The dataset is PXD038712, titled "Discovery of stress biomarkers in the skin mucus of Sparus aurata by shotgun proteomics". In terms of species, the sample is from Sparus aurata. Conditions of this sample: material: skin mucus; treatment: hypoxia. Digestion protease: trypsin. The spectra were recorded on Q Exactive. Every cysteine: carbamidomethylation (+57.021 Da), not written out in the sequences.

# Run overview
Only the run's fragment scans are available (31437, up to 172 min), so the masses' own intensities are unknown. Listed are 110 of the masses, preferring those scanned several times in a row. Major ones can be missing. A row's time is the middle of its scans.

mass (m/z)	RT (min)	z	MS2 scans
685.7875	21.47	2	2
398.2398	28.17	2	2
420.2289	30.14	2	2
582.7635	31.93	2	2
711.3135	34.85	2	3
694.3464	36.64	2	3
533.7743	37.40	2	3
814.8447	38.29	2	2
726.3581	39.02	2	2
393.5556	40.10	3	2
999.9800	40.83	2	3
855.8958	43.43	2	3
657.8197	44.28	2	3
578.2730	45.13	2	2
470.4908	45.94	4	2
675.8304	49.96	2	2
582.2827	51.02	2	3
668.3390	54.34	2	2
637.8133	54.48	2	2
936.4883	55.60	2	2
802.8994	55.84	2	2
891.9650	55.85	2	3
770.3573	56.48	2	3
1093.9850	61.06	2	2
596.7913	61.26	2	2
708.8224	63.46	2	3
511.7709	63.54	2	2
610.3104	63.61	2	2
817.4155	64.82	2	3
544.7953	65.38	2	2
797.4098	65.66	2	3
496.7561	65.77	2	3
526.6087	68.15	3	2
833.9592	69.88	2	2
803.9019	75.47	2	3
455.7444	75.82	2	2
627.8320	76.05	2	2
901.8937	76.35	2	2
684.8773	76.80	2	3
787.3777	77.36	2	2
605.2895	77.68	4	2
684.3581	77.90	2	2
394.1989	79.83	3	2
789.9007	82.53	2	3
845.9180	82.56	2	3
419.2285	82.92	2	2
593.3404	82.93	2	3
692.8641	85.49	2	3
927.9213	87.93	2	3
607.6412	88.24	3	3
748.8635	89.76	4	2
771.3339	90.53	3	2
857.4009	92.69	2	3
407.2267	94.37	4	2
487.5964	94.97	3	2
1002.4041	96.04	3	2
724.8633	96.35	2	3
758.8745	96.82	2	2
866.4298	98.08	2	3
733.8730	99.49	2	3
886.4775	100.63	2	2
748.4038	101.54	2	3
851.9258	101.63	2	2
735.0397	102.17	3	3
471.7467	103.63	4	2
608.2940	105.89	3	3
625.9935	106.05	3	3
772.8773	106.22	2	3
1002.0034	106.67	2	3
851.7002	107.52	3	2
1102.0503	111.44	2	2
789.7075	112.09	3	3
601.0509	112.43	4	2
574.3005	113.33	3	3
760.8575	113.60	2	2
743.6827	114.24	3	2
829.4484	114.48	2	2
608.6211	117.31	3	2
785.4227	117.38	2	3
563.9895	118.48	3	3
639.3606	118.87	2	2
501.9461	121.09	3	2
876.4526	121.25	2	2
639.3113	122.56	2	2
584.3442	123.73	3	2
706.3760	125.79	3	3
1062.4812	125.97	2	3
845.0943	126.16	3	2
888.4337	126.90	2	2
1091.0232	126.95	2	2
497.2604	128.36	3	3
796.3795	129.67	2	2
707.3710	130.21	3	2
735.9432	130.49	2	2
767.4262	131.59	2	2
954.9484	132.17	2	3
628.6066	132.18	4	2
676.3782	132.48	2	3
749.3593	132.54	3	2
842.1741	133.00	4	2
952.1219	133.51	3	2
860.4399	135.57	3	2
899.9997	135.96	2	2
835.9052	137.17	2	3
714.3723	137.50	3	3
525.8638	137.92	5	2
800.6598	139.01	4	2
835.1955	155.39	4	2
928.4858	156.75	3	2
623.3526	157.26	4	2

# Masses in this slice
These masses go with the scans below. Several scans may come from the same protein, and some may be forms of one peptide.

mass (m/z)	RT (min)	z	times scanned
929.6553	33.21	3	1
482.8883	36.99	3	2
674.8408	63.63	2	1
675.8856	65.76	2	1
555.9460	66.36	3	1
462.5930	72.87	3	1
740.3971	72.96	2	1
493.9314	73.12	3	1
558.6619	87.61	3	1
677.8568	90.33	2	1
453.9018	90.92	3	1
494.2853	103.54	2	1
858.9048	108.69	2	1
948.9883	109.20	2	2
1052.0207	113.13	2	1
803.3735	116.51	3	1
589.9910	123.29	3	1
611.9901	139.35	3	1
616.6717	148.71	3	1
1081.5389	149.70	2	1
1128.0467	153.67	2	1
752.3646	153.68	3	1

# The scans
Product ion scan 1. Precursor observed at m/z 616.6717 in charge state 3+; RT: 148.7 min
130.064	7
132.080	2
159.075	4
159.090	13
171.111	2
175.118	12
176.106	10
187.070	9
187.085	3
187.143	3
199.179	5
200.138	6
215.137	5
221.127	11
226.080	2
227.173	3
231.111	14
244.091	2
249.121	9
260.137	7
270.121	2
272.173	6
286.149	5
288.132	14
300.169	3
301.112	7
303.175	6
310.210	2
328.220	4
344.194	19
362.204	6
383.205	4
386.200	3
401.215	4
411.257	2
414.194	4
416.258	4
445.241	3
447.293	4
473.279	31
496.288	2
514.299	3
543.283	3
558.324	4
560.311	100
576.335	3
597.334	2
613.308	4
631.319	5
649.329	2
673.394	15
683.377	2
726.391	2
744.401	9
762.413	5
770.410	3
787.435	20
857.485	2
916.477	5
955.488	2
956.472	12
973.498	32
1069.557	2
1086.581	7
Labelled peaks:
175.118  y1 +R
303.175  y2 +Q
416.258  y3 +L
473.279  y4 +G
560.311  y5 +S
673.394  y6 +I
787.435  y7 +N
916.477  y8 +E
973.498  y9 +G
1086.581  y10 +I
249.121  b2 +FT
362.204  b3 +L
576.335  b5 +IT
762.413  b6 +W
286.149  y2-NH3
543.283  y5-NH3
770.410  y7-NH3
955.488  y9-H2O
956.472  y9-NH3
1069.557  y10-NH3
231.111  b2-H2O
344.194  b3-H2O
558.324  b5-H2O
744.401  b6-H2O
857.485  b7-H2O
221.127  a2
159.075  internal GE-CO
171.111  internal IG
187.070  internal GE
187.143  internal TL-CO
199.179  internal LI-CO
215.137  internal TL
226.080  internal EN-H2O
227.173  internal LI
244.091  internal EN
260.137  internal TW-CO
270.121  internal TW-H2O
272.173  internal WI-CO
288.132  internal TW
300.169  internal WI
301.112  internal GEN
310.210  internal TLI-H2O
328.220  internal TLI
383.205  internal ITW-H2O
386.200  internal SGLQ
401.215  internal ITW
414.194  internal IGEN
514.299  internal LITW
159.090  immonium W
Peptide: FTLITWIGENISGLQR
Confidence: secure, 99%
Source protein: Coactosin-like protein (COTL1, A0A671UQZ4)

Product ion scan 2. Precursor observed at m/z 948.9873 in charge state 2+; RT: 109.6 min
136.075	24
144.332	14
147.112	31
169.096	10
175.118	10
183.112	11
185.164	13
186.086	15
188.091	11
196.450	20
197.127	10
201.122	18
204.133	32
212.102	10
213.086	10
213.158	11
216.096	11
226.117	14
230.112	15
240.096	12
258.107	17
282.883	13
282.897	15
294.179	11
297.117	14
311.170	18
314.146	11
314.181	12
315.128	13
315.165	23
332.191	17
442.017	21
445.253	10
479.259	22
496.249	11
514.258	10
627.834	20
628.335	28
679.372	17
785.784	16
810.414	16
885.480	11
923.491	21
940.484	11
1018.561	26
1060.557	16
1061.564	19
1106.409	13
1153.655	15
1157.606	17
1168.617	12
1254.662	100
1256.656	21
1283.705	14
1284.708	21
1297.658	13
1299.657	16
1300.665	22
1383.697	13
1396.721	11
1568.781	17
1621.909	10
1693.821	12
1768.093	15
Labelled peaks: no ion series assigned
Peptide: not identified

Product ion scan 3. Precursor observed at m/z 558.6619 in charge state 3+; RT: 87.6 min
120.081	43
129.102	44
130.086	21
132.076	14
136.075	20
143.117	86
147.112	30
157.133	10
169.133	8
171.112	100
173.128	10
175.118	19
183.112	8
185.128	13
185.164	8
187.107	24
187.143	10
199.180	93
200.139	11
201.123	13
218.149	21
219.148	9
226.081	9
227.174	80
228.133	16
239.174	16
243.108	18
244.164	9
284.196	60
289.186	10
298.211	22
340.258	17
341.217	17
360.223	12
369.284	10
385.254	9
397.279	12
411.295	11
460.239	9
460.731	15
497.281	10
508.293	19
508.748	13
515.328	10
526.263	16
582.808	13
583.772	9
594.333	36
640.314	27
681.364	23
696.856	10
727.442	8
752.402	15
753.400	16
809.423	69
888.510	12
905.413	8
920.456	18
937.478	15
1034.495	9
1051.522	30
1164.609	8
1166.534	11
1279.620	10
Labelled peaks:
147.112  y1 +K
218.149  y2 +A
289.186  y3 +A
360.223  y4 +A
497.281  y5 +H
594.333  y6 +P
681.364  y7 +S
752.402  y8 +A
809.423  y9 +G
937.478  y10 +Q
1051.522  y11 +N
526.263  y11 2+
1164.609  y12 +L
582.808  y12 2+
171.112  b2 +VA
284.196  b3 +L
397.279  b4 +L
129.102  y1-H2O
130.086  y1-NH3
200.139  y2-H2O
201.123  y2-NH3
920.456  y10-NH3
460.239  y10-H2O 2+
460.731  y10-NH3 2+
1034.495  y11-NH3
143.117  a2
369.284  a4
157.133  internal AL-CO
185.128  internal AL
199.180  internal LL-CO
227.174  internal LL
228.133  internal LN
243.108  internal NQ
298.211  internal ALL
340.258  internal LLL
341.217  internal LLN
411.295  internal ALLL
Peptide: VALLLLNQGASPHAAAK
Confidence: secure, 99%
Source protein: Ankyrin 3 (ANK3, A0A671XW42)

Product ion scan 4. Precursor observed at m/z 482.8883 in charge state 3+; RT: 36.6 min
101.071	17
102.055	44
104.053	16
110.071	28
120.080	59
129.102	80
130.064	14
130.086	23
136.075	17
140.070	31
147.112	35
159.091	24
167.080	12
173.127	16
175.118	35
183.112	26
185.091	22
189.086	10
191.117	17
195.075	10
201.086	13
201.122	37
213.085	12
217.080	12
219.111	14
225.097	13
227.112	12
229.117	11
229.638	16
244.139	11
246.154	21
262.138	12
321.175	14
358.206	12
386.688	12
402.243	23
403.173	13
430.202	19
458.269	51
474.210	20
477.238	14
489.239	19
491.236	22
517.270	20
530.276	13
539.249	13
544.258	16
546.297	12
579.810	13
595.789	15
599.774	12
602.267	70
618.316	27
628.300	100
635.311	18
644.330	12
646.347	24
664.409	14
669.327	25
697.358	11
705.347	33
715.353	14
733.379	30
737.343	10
Labelled peaks:
147.112  y1 +K
321.175  y3 +SS
635.311  y5 +WQ
386.688  y6 2+ +H
430.202  y7 2+ +S
544.258  y9 2+ +DL
129.102  y1-H2O
130.086  y1-NH3
599.774  y10-H2O 2+
213.085  b2-H2O
102.055  a1
101.071  immonium Q
110.071  immonium H
159.091  immonium W
Peptide: ETEDLSHWQSSK
Confidence: secure, 99%
Source protein: Phosphatidylinositol transfer protein cytoplasmic 1b (pitpnc1b, A0A671XKD9)

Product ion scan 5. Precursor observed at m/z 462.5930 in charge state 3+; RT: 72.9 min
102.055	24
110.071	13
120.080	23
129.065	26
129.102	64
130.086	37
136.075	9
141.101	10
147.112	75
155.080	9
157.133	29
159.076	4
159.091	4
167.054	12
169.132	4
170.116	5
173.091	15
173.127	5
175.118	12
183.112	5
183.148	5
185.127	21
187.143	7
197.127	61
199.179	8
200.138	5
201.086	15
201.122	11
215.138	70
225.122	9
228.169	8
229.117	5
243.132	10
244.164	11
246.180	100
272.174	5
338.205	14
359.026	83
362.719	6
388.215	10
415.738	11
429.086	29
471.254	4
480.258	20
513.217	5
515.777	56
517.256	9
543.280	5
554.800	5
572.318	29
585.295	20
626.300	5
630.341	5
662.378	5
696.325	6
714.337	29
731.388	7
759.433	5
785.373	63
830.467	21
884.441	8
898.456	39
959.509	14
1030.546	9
Labelled peaks:
147.112  y1 +K
246.180  y2 +V
759.433  y6
830.467  y7 +A
415.738  y7 2+
959.509  y8 +E
480.258  y8 2+
1030.546  y9 +A
515.777  y9 2+
572.318  y10 2+ +L
243.132  b2 +EI
129.102  y1-H2O
130.086  y1-NH3
228.169  y2-H2O
471.254  y8-H2O 2+
225.122  b2-H2O
338.205  b3-H2O
102.055  a1
215.138  a2
157.133  internal LA-CO
173.091  internal AE-CO
185.127  internal LA
201.086  internal AE
201.122  internal LD-CO
229.117  internal LD
Peptide: EILAEAERLDVK
Confidence: secure, 99%
Source protein: Eukaryotic translation initiation factor 5 (EIF5, A0A671WK97)

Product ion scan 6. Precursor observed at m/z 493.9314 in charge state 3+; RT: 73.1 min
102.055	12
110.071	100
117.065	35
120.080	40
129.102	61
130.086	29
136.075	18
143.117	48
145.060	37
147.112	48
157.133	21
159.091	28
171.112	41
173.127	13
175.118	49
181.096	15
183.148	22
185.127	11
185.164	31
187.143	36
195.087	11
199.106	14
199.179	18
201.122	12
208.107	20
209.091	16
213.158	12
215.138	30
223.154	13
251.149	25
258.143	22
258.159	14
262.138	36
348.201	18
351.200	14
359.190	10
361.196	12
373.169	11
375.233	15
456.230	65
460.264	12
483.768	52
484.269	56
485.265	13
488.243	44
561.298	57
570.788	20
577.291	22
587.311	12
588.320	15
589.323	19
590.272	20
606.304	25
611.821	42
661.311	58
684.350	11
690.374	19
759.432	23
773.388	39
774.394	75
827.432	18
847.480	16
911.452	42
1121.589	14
Labelled peaks:
147.112  y1 +K
262.138  y2 +D
590.272  y5 +AQE
661.311  y6 +A
774.394  y7 +L
911.452  y8 +H
456.230  y8 2+
1121.589  y10 +PL
561.298  y10 2+
611.821  y11 2+ +T
145.060  b2 +SG
258.143  b3 +L
359.190  b4 +T
129.102  y1-H2O
130.086  y1-NH3
373.169  y3-H2O
117.065  a2
348.201  internal PLH
102.055  immonium E
110.071  immonium H
Peptide: SGLTPLHLAAQEDK
Confidence: secure, 99%
Source protein: Ankyrin 3 (ANK3, A0A671XW42)
Likely also present: LGVAGAGQHISDSLR, 3+, precursor 494.27. Ions: b2 171.112, y1 175.118, y3 375.233, y5 577.291, y6 690.374, y7 827.432

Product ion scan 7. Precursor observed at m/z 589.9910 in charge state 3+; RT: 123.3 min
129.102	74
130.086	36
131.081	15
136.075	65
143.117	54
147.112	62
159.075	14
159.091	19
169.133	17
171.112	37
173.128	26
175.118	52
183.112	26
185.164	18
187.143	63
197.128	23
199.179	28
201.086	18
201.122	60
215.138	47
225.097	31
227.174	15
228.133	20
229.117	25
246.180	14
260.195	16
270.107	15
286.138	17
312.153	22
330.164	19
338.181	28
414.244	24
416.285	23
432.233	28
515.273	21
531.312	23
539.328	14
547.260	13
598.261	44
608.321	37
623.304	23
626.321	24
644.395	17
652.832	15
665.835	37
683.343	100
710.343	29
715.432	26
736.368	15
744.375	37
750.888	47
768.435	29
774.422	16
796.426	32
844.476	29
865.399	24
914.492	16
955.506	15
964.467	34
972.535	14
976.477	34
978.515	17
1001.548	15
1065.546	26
Labelled peaks:
147.112  y1 +K
246.180  y2 +V
416.285  y4 +GL
531.312  y5 +D
644.395  y6 +I
715.432  y7 +A
844.476  y8 +E
972.535  y9 +Q
414.244  b4
626.321  b6 +PD
683.343  b7 +G
796.426  b8 +L
129.102  y1-H2O
130.086  y1-NH3
955.506  y9-NH3
768.435  a8
270.107  internal PDG
286.138  internal DGL
Peptide: RAVSPDGLQEAIDGLVK
Confidence: secure, 99%
Source protein: Phosphoacetylglucosamine mutase (PGM3, A0A671X0C9)

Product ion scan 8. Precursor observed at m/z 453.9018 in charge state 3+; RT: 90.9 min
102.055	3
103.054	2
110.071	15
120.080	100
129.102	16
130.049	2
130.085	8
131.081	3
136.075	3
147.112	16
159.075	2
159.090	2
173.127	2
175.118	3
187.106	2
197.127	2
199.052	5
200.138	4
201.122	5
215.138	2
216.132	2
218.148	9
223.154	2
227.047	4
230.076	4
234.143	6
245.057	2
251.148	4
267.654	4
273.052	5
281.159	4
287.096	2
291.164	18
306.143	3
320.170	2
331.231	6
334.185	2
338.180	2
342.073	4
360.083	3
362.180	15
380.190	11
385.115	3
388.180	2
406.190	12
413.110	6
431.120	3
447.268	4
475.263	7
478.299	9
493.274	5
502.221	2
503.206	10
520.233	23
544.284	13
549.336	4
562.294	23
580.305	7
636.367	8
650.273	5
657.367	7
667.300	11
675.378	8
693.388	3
Labelled peaks:
147.112  y1 +K
234.143  y2 +S
291.164  y3 +G
406.190  y4 +D
520.233  y5 +N
667.300  y6 +F
380.190  b3 +ELH
493.274  b4 +I
580.305  b5 +S
693.388  b6 +L
129.102  y1-H2O
130.085  y1-NH3
216.132  y2-H2O
388.180  y4-H2O
502.221  y5-H2O
503.206  y5-NH3
650.273  y6-NH3
362.180  b3-H2O
475.263  b4-H2O
562.294  b5-H2O
675.378  b6-H2O
102.055  a1
215.138  a2
173.127  internal IS-CO
201.122  internal IS
223.154  internal LH-CO
230.076  internal ND
251.148  internal LH
287.096  internal NDG
320.170  internal HIS-H2O
338.180  internal HIS
110.071  immonium H
120.080  immonium F
Peptide: ELHISLFNDGSK
Confidence: secure, 99%
Source protein: Phosphoacetylglucosamine mutase (PGM3, A0A671X0C9)

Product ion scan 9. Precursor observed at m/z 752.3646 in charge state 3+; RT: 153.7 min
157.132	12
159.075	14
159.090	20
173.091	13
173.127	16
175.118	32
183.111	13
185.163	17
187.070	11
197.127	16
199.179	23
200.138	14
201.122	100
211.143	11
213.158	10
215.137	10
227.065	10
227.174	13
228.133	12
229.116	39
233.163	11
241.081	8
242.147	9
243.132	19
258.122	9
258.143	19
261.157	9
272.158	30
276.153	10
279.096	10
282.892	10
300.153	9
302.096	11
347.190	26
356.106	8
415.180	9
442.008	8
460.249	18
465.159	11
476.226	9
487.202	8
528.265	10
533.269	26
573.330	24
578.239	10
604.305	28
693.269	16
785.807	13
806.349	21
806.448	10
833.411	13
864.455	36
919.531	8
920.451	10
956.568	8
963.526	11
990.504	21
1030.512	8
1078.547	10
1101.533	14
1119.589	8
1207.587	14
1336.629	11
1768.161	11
Labelled peaks:
276.153  y2 +EK
347.190  y3 +A
533.269  y4 +W
604.305  y5 +A
864.455  y7 +IF
963.526  y8 +V
1078.547  y9 +D
1207.587  y10 +E
1336.629  y11 +E
229.116  b2 +DL
578.239  b5 +YDA
693.269  b6 +D
806.349  b7 +L
258.143  y2-H2O
201.122  a2
300.153  internal ADL
302.096  internal DAD
415.180  internal DADL
465.159  internal YDAD
476.226  internal FAWA
487.202  internal LEED
159.090  immonium W
Peptide: DLYDADLLEEDVIFAWAEK
Confidence: secure, 99%
Source protein: Eukaryotic translation initiation factor 5 (EIF5, A0A671WK97)

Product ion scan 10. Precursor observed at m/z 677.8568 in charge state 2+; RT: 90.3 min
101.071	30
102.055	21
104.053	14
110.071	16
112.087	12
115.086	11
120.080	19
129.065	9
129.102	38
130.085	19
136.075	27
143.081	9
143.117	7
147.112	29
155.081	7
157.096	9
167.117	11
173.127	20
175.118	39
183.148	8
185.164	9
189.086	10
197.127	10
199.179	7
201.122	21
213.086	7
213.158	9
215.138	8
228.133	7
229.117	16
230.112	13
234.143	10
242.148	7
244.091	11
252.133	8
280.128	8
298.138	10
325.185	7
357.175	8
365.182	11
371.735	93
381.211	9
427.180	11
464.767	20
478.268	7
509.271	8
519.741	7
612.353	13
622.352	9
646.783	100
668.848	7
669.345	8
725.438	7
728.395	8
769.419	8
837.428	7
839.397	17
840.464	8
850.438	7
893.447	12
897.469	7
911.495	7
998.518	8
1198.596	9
Labelled peaks:
147.112  y1 +K
234.143  y2 +S
381.211  y3 +F
509.271  y4 +Q
622.352  y5 +I
769.419  y6 +F
897.469  y7 +Q
998.518  y8 +T
229.117  b2 +ID
357.175  b3 +Q
129.102  y1-H2O
130.085  y1-NH3
201.122  a2
668.848  parent-H2O 2+
101.071  immonium Q
120.080  immonium F
669.345  parent-H2O 2+ isotope
Peptide: IDQTQFIQFSK
Confidence: secure, 99%
Source protein: TBC1 domain family member 8B (TBC1D8B, A0A671WVB4)

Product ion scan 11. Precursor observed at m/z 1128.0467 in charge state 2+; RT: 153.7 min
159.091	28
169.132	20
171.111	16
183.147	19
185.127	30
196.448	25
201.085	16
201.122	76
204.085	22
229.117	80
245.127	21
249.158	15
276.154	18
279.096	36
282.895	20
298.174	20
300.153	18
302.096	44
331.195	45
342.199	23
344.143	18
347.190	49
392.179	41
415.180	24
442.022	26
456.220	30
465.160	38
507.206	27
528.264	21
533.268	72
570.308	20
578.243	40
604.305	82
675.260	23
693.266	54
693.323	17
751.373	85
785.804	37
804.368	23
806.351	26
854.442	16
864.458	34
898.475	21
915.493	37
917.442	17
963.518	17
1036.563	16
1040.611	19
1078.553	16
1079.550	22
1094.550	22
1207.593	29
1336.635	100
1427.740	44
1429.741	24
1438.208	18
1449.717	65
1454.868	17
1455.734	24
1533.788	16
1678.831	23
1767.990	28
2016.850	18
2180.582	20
The same neutral mass as scan 9, in a different charge state and at about the same time. Recurring here: scan 9's y3, y4, y5, y7, y8, y9, y10 and y11.
Labelled peaks:
276.154  y2 +EK
347.190  y3 +A
533.268  y4 +W
604.305  y5 +A
751.373  y6 +F
864.458  y7 +I
963.518  y8 +V
1078.553  y9 +D
1207.593  y10 +E
1336.635  y11 +E
1449.717  y12 +L
229.117  b2 +DL
392.179  b3 +Y
507.206  b4 +D
578.243  b5 +A
693.266  b6 +D
806.351  b7 +L
675.260  b6-H2O
201.122  a2
201.085  internal AE
279.096  internal YD
300.153  internal ADL
302.096  internal DAD
342.199  internal DLL
344.143  internal EDV
415.180  internal DADL
465.160  internal YDAD
159.091  immonium W
Peptide: DLYDADLLEEDVIFAWAEK
Confidence: secure, 99%
Source protein: Eukaryotic translation initiation factor 5 (EIF5, A0A671WK97)

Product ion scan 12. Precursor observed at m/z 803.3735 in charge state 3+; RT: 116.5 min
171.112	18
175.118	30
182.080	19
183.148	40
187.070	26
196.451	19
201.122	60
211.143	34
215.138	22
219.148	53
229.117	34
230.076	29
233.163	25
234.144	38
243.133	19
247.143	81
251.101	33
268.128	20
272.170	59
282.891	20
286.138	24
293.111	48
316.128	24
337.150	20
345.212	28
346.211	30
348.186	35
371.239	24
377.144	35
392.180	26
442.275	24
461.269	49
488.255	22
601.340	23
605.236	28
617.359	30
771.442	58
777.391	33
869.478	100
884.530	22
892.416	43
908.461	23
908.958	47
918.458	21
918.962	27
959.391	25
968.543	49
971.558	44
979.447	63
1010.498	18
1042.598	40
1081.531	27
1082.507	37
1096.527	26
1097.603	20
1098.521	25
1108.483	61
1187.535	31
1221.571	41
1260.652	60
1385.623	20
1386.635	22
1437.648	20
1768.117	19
Labelled peaks:
234.144  y2 +SK
348.186  y3 +N
461.269  y4 +L
617.359  y6 +GV
777.391  y7 +C
892.416  y8 +D
979.447  y9 +S
1108.483  y10 +E
1221.571  y11 +I
316.128  b2 +WE
605.236  b5 +TGM
1187.535  b11
959.391  b9-H2O
268.128  internal PST-H2O
286.138  internal PST
Peptide: WETGMPSTSPIIESDCGVLNSK
Confidence: secure, 99%
Source protein: Lymphocyte antigen 75 (LY75, A0A671XYD7)
Likely also present: VFVYEVGEQIAVPR, 2+, precursor 803.44. Ions: y1 175.118, b2 247.143, y2 272.170, b3 346.211, y3 371.239, y4 442.275, y8 869.478, y9 968.543, y11 1260.652

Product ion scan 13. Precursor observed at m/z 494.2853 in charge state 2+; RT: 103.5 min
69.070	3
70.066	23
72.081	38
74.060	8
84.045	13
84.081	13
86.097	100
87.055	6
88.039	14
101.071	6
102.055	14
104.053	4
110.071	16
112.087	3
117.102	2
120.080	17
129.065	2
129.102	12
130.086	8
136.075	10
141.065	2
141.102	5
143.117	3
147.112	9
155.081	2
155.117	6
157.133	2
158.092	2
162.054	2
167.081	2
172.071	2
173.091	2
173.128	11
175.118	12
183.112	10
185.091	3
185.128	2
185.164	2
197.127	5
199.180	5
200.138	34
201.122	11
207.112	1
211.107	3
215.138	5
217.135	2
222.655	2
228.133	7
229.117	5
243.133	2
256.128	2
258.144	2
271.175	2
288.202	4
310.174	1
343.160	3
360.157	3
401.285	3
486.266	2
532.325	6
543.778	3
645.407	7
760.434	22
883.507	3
Labelled peaks:
175.118  y1 +R
288.202  y2 +I
401.285  y3 +I
532.325  y4 +M
645.407  y5 +I
760.434  y6 +D
228.133  b2 +NI
343.160  b3 +D
158.092  y1-NH3
271.175  y2-NH3
211.107  b2-NH3
87.055  a1
200.138  a2
201.122  internal ID-CO
229.117  internal ID
360.157  internal DIM
86.097  immonium L/I
88.039  immonium D
104.053  immonium M
112.087  immonium R-NH3
Peptide: NIDIMIIR
Confidence: secure, 99%
Source protein: Isocitrate dehydrogenase [NAD] subunit, mitochondrial (IDH3G, A0A671XPW1)

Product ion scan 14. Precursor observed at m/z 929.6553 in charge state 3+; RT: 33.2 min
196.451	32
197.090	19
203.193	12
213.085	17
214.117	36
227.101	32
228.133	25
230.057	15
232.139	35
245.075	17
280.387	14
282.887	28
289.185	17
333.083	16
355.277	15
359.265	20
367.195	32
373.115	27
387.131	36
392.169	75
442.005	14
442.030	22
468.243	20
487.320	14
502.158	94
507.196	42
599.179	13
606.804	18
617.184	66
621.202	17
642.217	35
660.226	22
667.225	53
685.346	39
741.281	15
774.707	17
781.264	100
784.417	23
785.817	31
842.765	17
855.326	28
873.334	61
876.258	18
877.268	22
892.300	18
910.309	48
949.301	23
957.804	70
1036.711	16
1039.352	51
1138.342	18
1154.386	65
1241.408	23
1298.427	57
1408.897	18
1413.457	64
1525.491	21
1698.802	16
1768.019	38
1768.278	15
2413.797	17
Labelled peaks:
232.139  y2 +GR
392.169  y3 +C
507.196  y4 +D
667.225  y5 +C
781.264  y6 +N
910.309  y7 +E
1039.352  y8 +E
1154.386  y9 +D
1241.408  y10 +S
621.202  y10 2+
1298.427  y11 +G
1413.457  y12 +D
957.804  y16 2+
214.117  b2 +VN
873.334  b8
892.300  y7-H2O
842.765  y14-H2O 2+
949.301  y16-NH3 2+
197.090  b2-NH3
855.326  b8-H2O
213.085  internal PD
227.101  internal PE
245.075  internal ED
333.083  internal CDG
373.115  internal PDC
387.131  internal PEC
502.158  internal PECD
617.184  internal PDCED
660.226  internal PECDGT
Peptide: VNPECDGTPDCEDGSDEENCDCGR
Confidence: secure, 99%
Source protein: Suppressor of tumorigenicity 14 protein homolog (st14a, A0A671XMG9)

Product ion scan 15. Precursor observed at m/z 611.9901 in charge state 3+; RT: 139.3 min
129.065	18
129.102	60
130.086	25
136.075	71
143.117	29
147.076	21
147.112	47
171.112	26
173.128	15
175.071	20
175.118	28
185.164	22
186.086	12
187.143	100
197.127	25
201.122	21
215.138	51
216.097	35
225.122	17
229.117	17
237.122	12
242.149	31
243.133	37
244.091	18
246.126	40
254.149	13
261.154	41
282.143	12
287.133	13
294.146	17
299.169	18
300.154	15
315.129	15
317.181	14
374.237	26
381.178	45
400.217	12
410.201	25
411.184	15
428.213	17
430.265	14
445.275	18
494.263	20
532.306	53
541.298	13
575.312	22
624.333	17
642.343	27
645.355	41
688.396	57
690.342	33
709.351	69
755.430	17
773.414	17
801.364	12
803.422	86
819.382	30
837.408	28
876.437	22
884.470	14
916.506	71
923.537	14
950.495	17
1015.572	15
Labelled peaks:
147.112  y1 +K
261.154  y3 +GG
374.237  y4 +L
445.275  y5 +A
532.306  y6 +S
688.396  y8 +GV
803.422  y9 +D
916.506  y10 +L
1015.572  y11 +V
175.071  b2 +SS
819.382  b9
129.102  y1-H2O
130.086  y1-NH3
642.343  y14-H2O 2+
244.091  b3-H2O
315.129  b4-H2O
801.364  b9-H2O
147.076  a2
242.149  internal ALG
287.133  internal SQA
299.169  internal QAV
400.217  internal LSQA
Peptide: SSSASLSQAVLDGVSALGGK
Confidence: secure, 99%
Source protein: Phosphoacetylglucosamine mutase (PGM3, A0A671X0C9)

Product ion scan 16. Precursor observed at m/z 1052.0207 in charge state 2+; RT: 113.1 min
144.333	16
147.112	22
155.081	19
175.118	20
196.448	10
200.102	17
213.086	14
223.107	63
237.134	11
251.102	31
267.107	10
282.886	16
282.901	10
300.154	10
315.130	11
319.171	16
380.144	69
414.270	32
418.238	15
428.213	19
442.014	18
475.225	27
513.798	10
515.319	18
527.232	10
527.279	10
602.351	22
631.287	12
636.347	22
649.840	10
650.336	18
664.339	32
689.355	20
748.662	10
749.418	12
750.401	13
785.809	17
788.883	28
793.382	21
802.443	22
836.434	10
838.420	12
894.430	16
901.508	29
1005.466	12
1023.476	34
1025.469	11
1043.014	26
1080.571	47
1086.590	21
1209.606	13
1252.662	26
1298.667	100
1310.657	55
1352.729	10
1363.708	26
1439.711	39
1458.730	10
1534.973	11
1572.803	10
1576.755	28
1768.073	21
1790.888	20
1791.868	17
Labelled peaks:
147.112  y1 +K
414.270  y4 +GPL
515.319  y5 +T
602.351  y6 +S
749.418  y7 +F
1080.571  y10 +PFS
1209.606  y11 +E
1310.657  y12 +T
1439.711  y13 +E
1576.755  y14 +H
788.883  y14 2+
838.420  y15 2+ +V
200.102  b3 +GAA
428.213  b5 +LD
527.279  b6 +V
664.339  b7 +H
793.382  b8 +E
894.430  b9 +T
1023.476  b10 +E
1005.466  b10-H2O
636.347  a7
1043.014  parent-H2O 2+
300.154  internal ALD
Peptide: GAALDVHETEPFSFSTGPLK
Confidence: secure, 98%
Source protein: C-terminal binding protein 1 (ctbp1, A0A671VHQ3)

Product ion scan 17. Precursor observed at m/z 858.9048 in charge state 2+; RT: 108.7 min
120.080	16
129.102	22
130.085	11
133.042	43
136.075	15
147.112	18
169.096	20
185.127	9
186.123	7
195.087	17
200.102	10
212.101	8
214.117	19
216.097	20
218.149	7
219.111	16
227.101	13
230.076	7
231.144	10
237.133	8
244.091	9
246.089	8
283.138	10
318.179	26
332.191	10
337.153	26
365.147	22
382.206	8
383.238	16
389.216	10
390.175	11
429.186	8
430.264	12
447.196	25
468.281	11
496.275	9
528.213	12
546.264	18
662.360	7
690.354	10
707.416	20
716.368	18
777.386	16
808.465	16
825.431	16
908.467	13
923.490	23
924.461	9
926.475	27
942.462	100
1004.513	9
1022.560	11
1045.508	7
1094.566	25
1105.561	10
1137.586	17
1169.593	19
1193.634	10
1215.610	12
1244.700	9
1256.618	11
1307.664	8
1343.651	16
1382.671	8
Labelled peaks:
390.175  y3 +HSF
447.196  y4 +G
546.264  y5 +V
716.368  y7 +GL
942.462  y9 +PE
1169.593  y12 +GGL
1256.618  y13 +S
1343.651  y14 +S
214.117  b3 +GGV
429.186  y4-H2O
924.461  y9-H2O
1094.566  y11-H2O
186.123  a3
496.275  internal PEGLV
120.080  immonium F
133.042  immonium C(cam)
Peptide: GGVCSSGGLPEGLVGHSF
Confidence: secure, 99%
Source protein: Lamin A (LMNA, A0A671W445)

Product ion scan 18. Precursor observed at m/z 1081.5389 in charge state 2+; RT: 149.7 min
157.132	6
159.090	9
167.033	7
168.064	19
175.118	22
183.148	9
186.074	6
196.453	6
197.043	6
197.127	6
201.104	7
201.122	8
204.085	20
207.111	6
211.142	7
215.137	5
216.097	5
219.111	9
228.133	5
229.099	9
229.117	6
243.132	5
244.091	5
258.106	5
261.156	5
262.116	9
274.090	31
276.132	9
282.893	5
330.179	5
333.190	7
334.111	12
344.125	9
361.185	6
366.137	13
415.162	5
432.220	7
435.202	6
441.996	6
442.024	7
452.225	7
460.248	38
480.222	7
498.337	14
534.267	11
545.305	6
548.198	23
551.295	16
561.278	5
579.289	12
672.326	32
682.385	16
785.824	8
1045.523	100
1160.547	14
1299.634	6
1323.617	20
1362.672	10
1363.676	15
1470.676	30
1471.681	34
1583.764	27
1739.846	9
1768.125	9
Labelled peaks:
175.118  y1 +R
460.248  y4 +GVE
672.326  y6 +PD
1045.523  y9 +PYL
1160.547  y10 +D
1323.617  y11 +Y
1470.676  y12 +F
1583.764  y13 +I
1739.846  y15 +GV
219.111  b2 +AF
276.132  b3 +G
480.222  b5 +FG
579.289  b6 +V
561.278  b6-H2O
452.225  a5
551.295  a6
183.148  internal LP-CO
201.122  internal VE-CO
211.142  internal LP
229.117  internal VE
261.156  internal IF
262.116  internal GFG
361.185  internal GFGV
1471.681  y12 isotope
Peptide: AFGFGVIFYDPYLPDGVER
Confidence: probable, 90%
Source protein: C-terminal binding protein 1 (ctbp1, A0A671VHQ3)

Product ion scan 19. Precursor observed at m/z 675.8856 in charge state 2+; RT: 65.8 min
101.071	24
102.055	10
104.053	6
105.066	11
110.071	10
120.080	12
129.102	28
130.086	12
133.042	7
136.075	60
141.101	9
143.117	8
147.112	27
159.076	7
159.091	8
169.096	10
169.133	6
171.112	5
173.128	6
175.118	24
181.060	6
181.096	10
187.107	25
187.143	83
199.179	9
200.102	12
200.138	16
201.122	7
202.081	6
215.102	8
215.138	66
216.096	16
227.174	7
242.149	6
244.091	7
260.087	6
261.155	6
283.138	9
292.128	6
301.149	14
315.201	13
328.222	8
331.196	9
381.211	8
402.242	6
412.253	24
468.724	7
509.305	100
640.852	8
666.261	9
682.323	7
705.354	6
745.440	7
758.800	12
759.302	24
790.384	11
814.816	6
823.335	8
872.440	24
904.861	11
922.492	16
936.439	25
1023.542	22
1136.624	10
Labelled peaks:
147.112  y1 +K
315.201  y3 +PA
412.253  y4 +P
509.305  y5 +P
922.492  y9
1023.542  y10 +T
1136.624  y11 +L
215.138  b2 +TL
328.222  b3 +L
129.102  y1-H2O
130.086  y1-NH3
200.138  y2-H2O
201.122  y2-NH3
187.143  a2
102.055  immonium E
Peptide: TLLTGENIPPPAK
Confidence: secure, 99%
Source protein: Isocitrate dehydrogenase [NAD] subunit, mitochondrial (IDH3G, A0A671XPW1)

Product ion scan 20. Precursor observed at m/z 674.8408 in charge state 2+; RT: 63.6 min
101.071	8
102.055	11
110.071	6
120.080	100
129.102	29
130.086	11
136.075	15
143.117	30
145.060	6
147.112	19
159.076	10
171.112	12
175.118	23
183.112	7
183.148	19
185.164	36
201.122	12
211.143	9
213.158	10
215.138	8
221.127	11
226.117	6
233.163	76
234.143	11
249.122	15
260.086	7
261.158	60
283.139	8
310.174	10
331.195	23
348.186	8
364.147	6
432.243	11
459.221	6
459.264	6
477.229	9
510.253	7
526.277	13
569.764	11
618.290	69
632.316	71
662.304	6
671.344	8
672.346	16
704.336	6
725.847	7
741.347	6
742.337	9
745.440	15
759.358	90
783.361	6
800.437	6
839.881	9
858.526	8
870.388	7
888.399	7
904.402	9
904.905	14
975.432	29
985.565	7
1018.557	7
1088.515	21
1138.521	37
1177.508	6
Labelled peaks:
147.112  y1 +K
234.143  y2 +S
348.186  y3 +N
477.229  y4 +E
662.304  y6 +GQ
759.358  y7 +P
888.399  y8 +E
975.432  y9 +S
1088.515  y10 +L
261.158  b2 +FL
129.102  y1-H2O
130.086  y1-NH3
459.221  y4-H2O
741.347  y7-H2O
742.337  y7-NH3
870.388  y8-H2O
233.163  a2
183.112  internal LS-H2O
201.122  internal LS
283.139  internal PGQ
101.071  immonium Q
102.055  immonium E
120.080  immonium F
Peptide: FLLSEPGQENSK
Confidence: secure, 99%
Source protein: Suppressor of tumorigenicity 14 protein homolog (st14a, A0A671XMG9)

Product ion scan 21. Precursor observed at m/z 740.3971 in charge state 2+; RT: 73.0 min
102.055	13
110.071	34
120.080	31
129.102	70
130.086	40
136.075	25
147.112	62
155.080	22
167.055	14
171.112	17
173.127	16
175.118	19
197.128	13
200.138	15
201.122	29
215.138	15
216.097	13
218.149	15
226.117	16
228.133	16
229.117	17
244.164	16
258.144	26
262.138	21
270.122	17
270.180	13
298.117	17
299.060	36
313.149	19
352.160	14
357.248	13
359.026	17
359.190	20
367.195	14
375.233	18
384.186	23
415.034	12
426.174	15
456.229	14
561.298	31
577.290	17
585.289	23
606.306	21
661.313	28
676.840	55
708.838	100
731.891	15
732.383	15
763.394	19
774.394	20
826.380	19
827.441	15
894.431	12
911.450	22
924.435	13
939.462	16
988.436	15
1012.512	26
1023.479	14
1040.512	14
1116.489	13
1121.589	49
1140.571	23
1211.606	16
The same neutral mass as scan 6, in a different charge state and at about the same time. The peaks in common include scan 6's y1, y2, y6, y7, y8, y8 2+, y10 and y10 2+.
Labelled peaks:
147.112  y1 +K
262.138  y2 +D
661.313  y6
774.394  y7 +L
911.450  y8 +H
456.229  y8 2+
1121.589  y10 +PL
561.298  y10 2+
258.144  b3 +SGL
359.190  b4 +T
129.102  y1-H2O
130.086  y1-NH3
894.431  y8-NH3
102.055  immonium E
110.071  immonium H
Peptide: SGLTPLHLAAQEDK
Confidence: secure, 99%
Source protein: Ankyrin 3 (ANK3, A0A671XW42)

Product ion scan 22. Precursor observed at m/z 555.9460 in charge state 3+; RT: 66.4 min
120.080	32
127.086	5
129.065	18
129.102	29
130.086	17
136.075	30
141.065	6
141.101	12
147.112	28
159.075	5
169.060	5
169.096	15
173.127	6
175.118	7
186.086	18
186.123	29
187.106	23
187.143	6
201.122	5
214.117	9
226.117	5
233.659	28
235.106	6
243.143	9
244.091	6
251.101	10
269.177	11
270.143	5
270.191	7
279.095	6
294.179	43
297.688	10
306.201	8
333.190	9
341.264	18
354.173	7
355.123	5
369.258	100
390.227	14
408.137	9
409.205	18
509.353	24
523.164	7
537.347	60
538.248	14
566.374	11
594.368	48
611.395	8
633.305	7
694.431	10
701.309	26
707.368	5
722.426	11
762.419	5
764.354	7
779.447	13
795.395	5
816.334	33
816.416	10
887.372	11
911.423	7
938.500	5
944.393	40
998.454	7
Labelled peaks:
147.112  y1 +K
294.179  y2 +F
409.205  y3 +D
538.248  y4 +E
701.309  y5 +Y
816.334  y6 +D
887.372  y7 +A
944.393  y8 +G
270.191  b2 +RI
369.258  b3 +V
233.659  b4 2+ +P
537.347  b5 +A
269.177  b5 2+
594.368  b6 +G
297.688  b6 2+
722.426  b7 +Q
779.447  b8 +G
390.227  b8 2+
129.102  y1-H2O
130.086  y1-NH3
127.086  b2-NH3 2+
762.419  b8-NH3
341.264  a3
509.353  a5
566.374  a6
694.431  a7
129.065  internal AG
141.101  internal PA-CO
169.096  internal PA
186.086  internal GQ
226.117  internal PAG
244.091  internal GAD
251.101  internal DY-CO
279.095  internal DY
354.173  internal PAGQ
408.137  internal DYE
523.164  internal DYED
120.080  immonium F
136.075  immonium Y
Peptide: RIVPAGQGADYEDFK
Confidence: secure, 99%
Source protein: Coactosin-like protein (COTL1, A0A671UQZ4)

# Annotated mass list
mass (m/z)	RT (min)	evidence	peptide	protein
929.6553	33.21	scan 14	VNPECDGTPDCEDGSDEENCDCGR	st14a
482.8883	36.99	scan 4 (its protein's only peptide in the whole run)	ETEDLSHWQSSK	pitpnc1b (rests on one peptide)
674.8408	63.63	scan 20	FLLSEPGQENSK	st14a
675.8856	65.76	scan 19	TLLTGENIPPPAK	IDH3G
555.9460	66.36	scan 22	RIVPAGQGADYEDFK	COTL1
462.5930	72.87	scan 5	EILAEAERLDVK	EIF5
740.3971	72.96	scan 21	SGLTPLHLAAQEDK	ANK3
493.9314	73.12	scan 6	SGLTPLHLAAQEDK	ANK3
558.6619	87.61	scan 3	VALLLLNQGASPHAAAK	ANK3
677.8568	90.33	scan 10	IDQTQFIQFSK	TBC1D8B
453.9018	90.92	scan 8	ELHISLFNDGSK	PGM3
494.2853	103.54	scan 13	NIDIMIIR	IDH3G
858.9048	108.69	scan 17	GGVCSSGGLPEGLVGHSF	LMNA
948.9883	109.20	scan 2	no label	-
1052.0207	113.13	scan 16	GAALDVHETEPFSFSTGPLK	ctbp1
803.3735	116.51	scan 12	WETGMPSTSPIIESDCGVLNSK	LY75
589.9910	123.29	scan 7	RAVSPDGLQEAIDGLVK	PGM3
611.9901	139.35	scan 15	SSSASLSQAVLDGVSALGGK	PGM3
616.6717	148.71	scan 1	FTLITWIGENISGLQR	COTL1
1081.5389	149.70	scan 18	AFGFGVIFYDPYLPDGVER	ctbp1
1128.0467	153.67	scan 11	DLYDADLLEEDVIFAWAEK	EIF5
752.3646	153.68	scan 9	DLYDADLLEEDVIFAWAEK	EIF5

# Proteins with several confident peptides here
- Scans 1 and 22: 2 peptides of Coactosin-like protein (COTL1, A0A671UQZ4). These scans cover residues 35-49 and 76-91 of its 142 residues.
- Scans 3, 6 and 21: 2 peptides of Ankyrin 3 (ANK3, A0A671XW42). These scans cover residues 523-539 and 606-619 of its 1521 residues.
- Scans 5, 9 and 11: 2 peptides of Eukaryotic translation initiation factor 5 (EIF5, A0A671WK97). These scans cover residues 292-303 and 369-387 of its 466 residues.
- Scans 7, 8 and 15: 3 peptides of Phosphoacetylglucosamine mutase (PGM3, A0A671X0C9). These scans cover residues 133-152, 233-244 and 474-490 of its 546 residues.
- Scans 13 and 19: 2 peptides of Isocitrate dehydrogenase [NAD] subunit, mitochondrial (IDH3G, A0A671XPW1). These scans cover residues 59-71 and 182-189 of its 415 residues.
- Scans 14 and 20: 2 peptides of Suppressor of tumorigenicity 14 protein homolog (st14a, A0A671XMG9). These scans cover residues 378-389 and 579-602 of its 848 residues.
- Scans 16 and 18: 2 peptides of C-terminal binding protein 1 (ctbp1, A0A671VHQ3). These scans cover residues 237-255 and 328-347 of its 479 residues.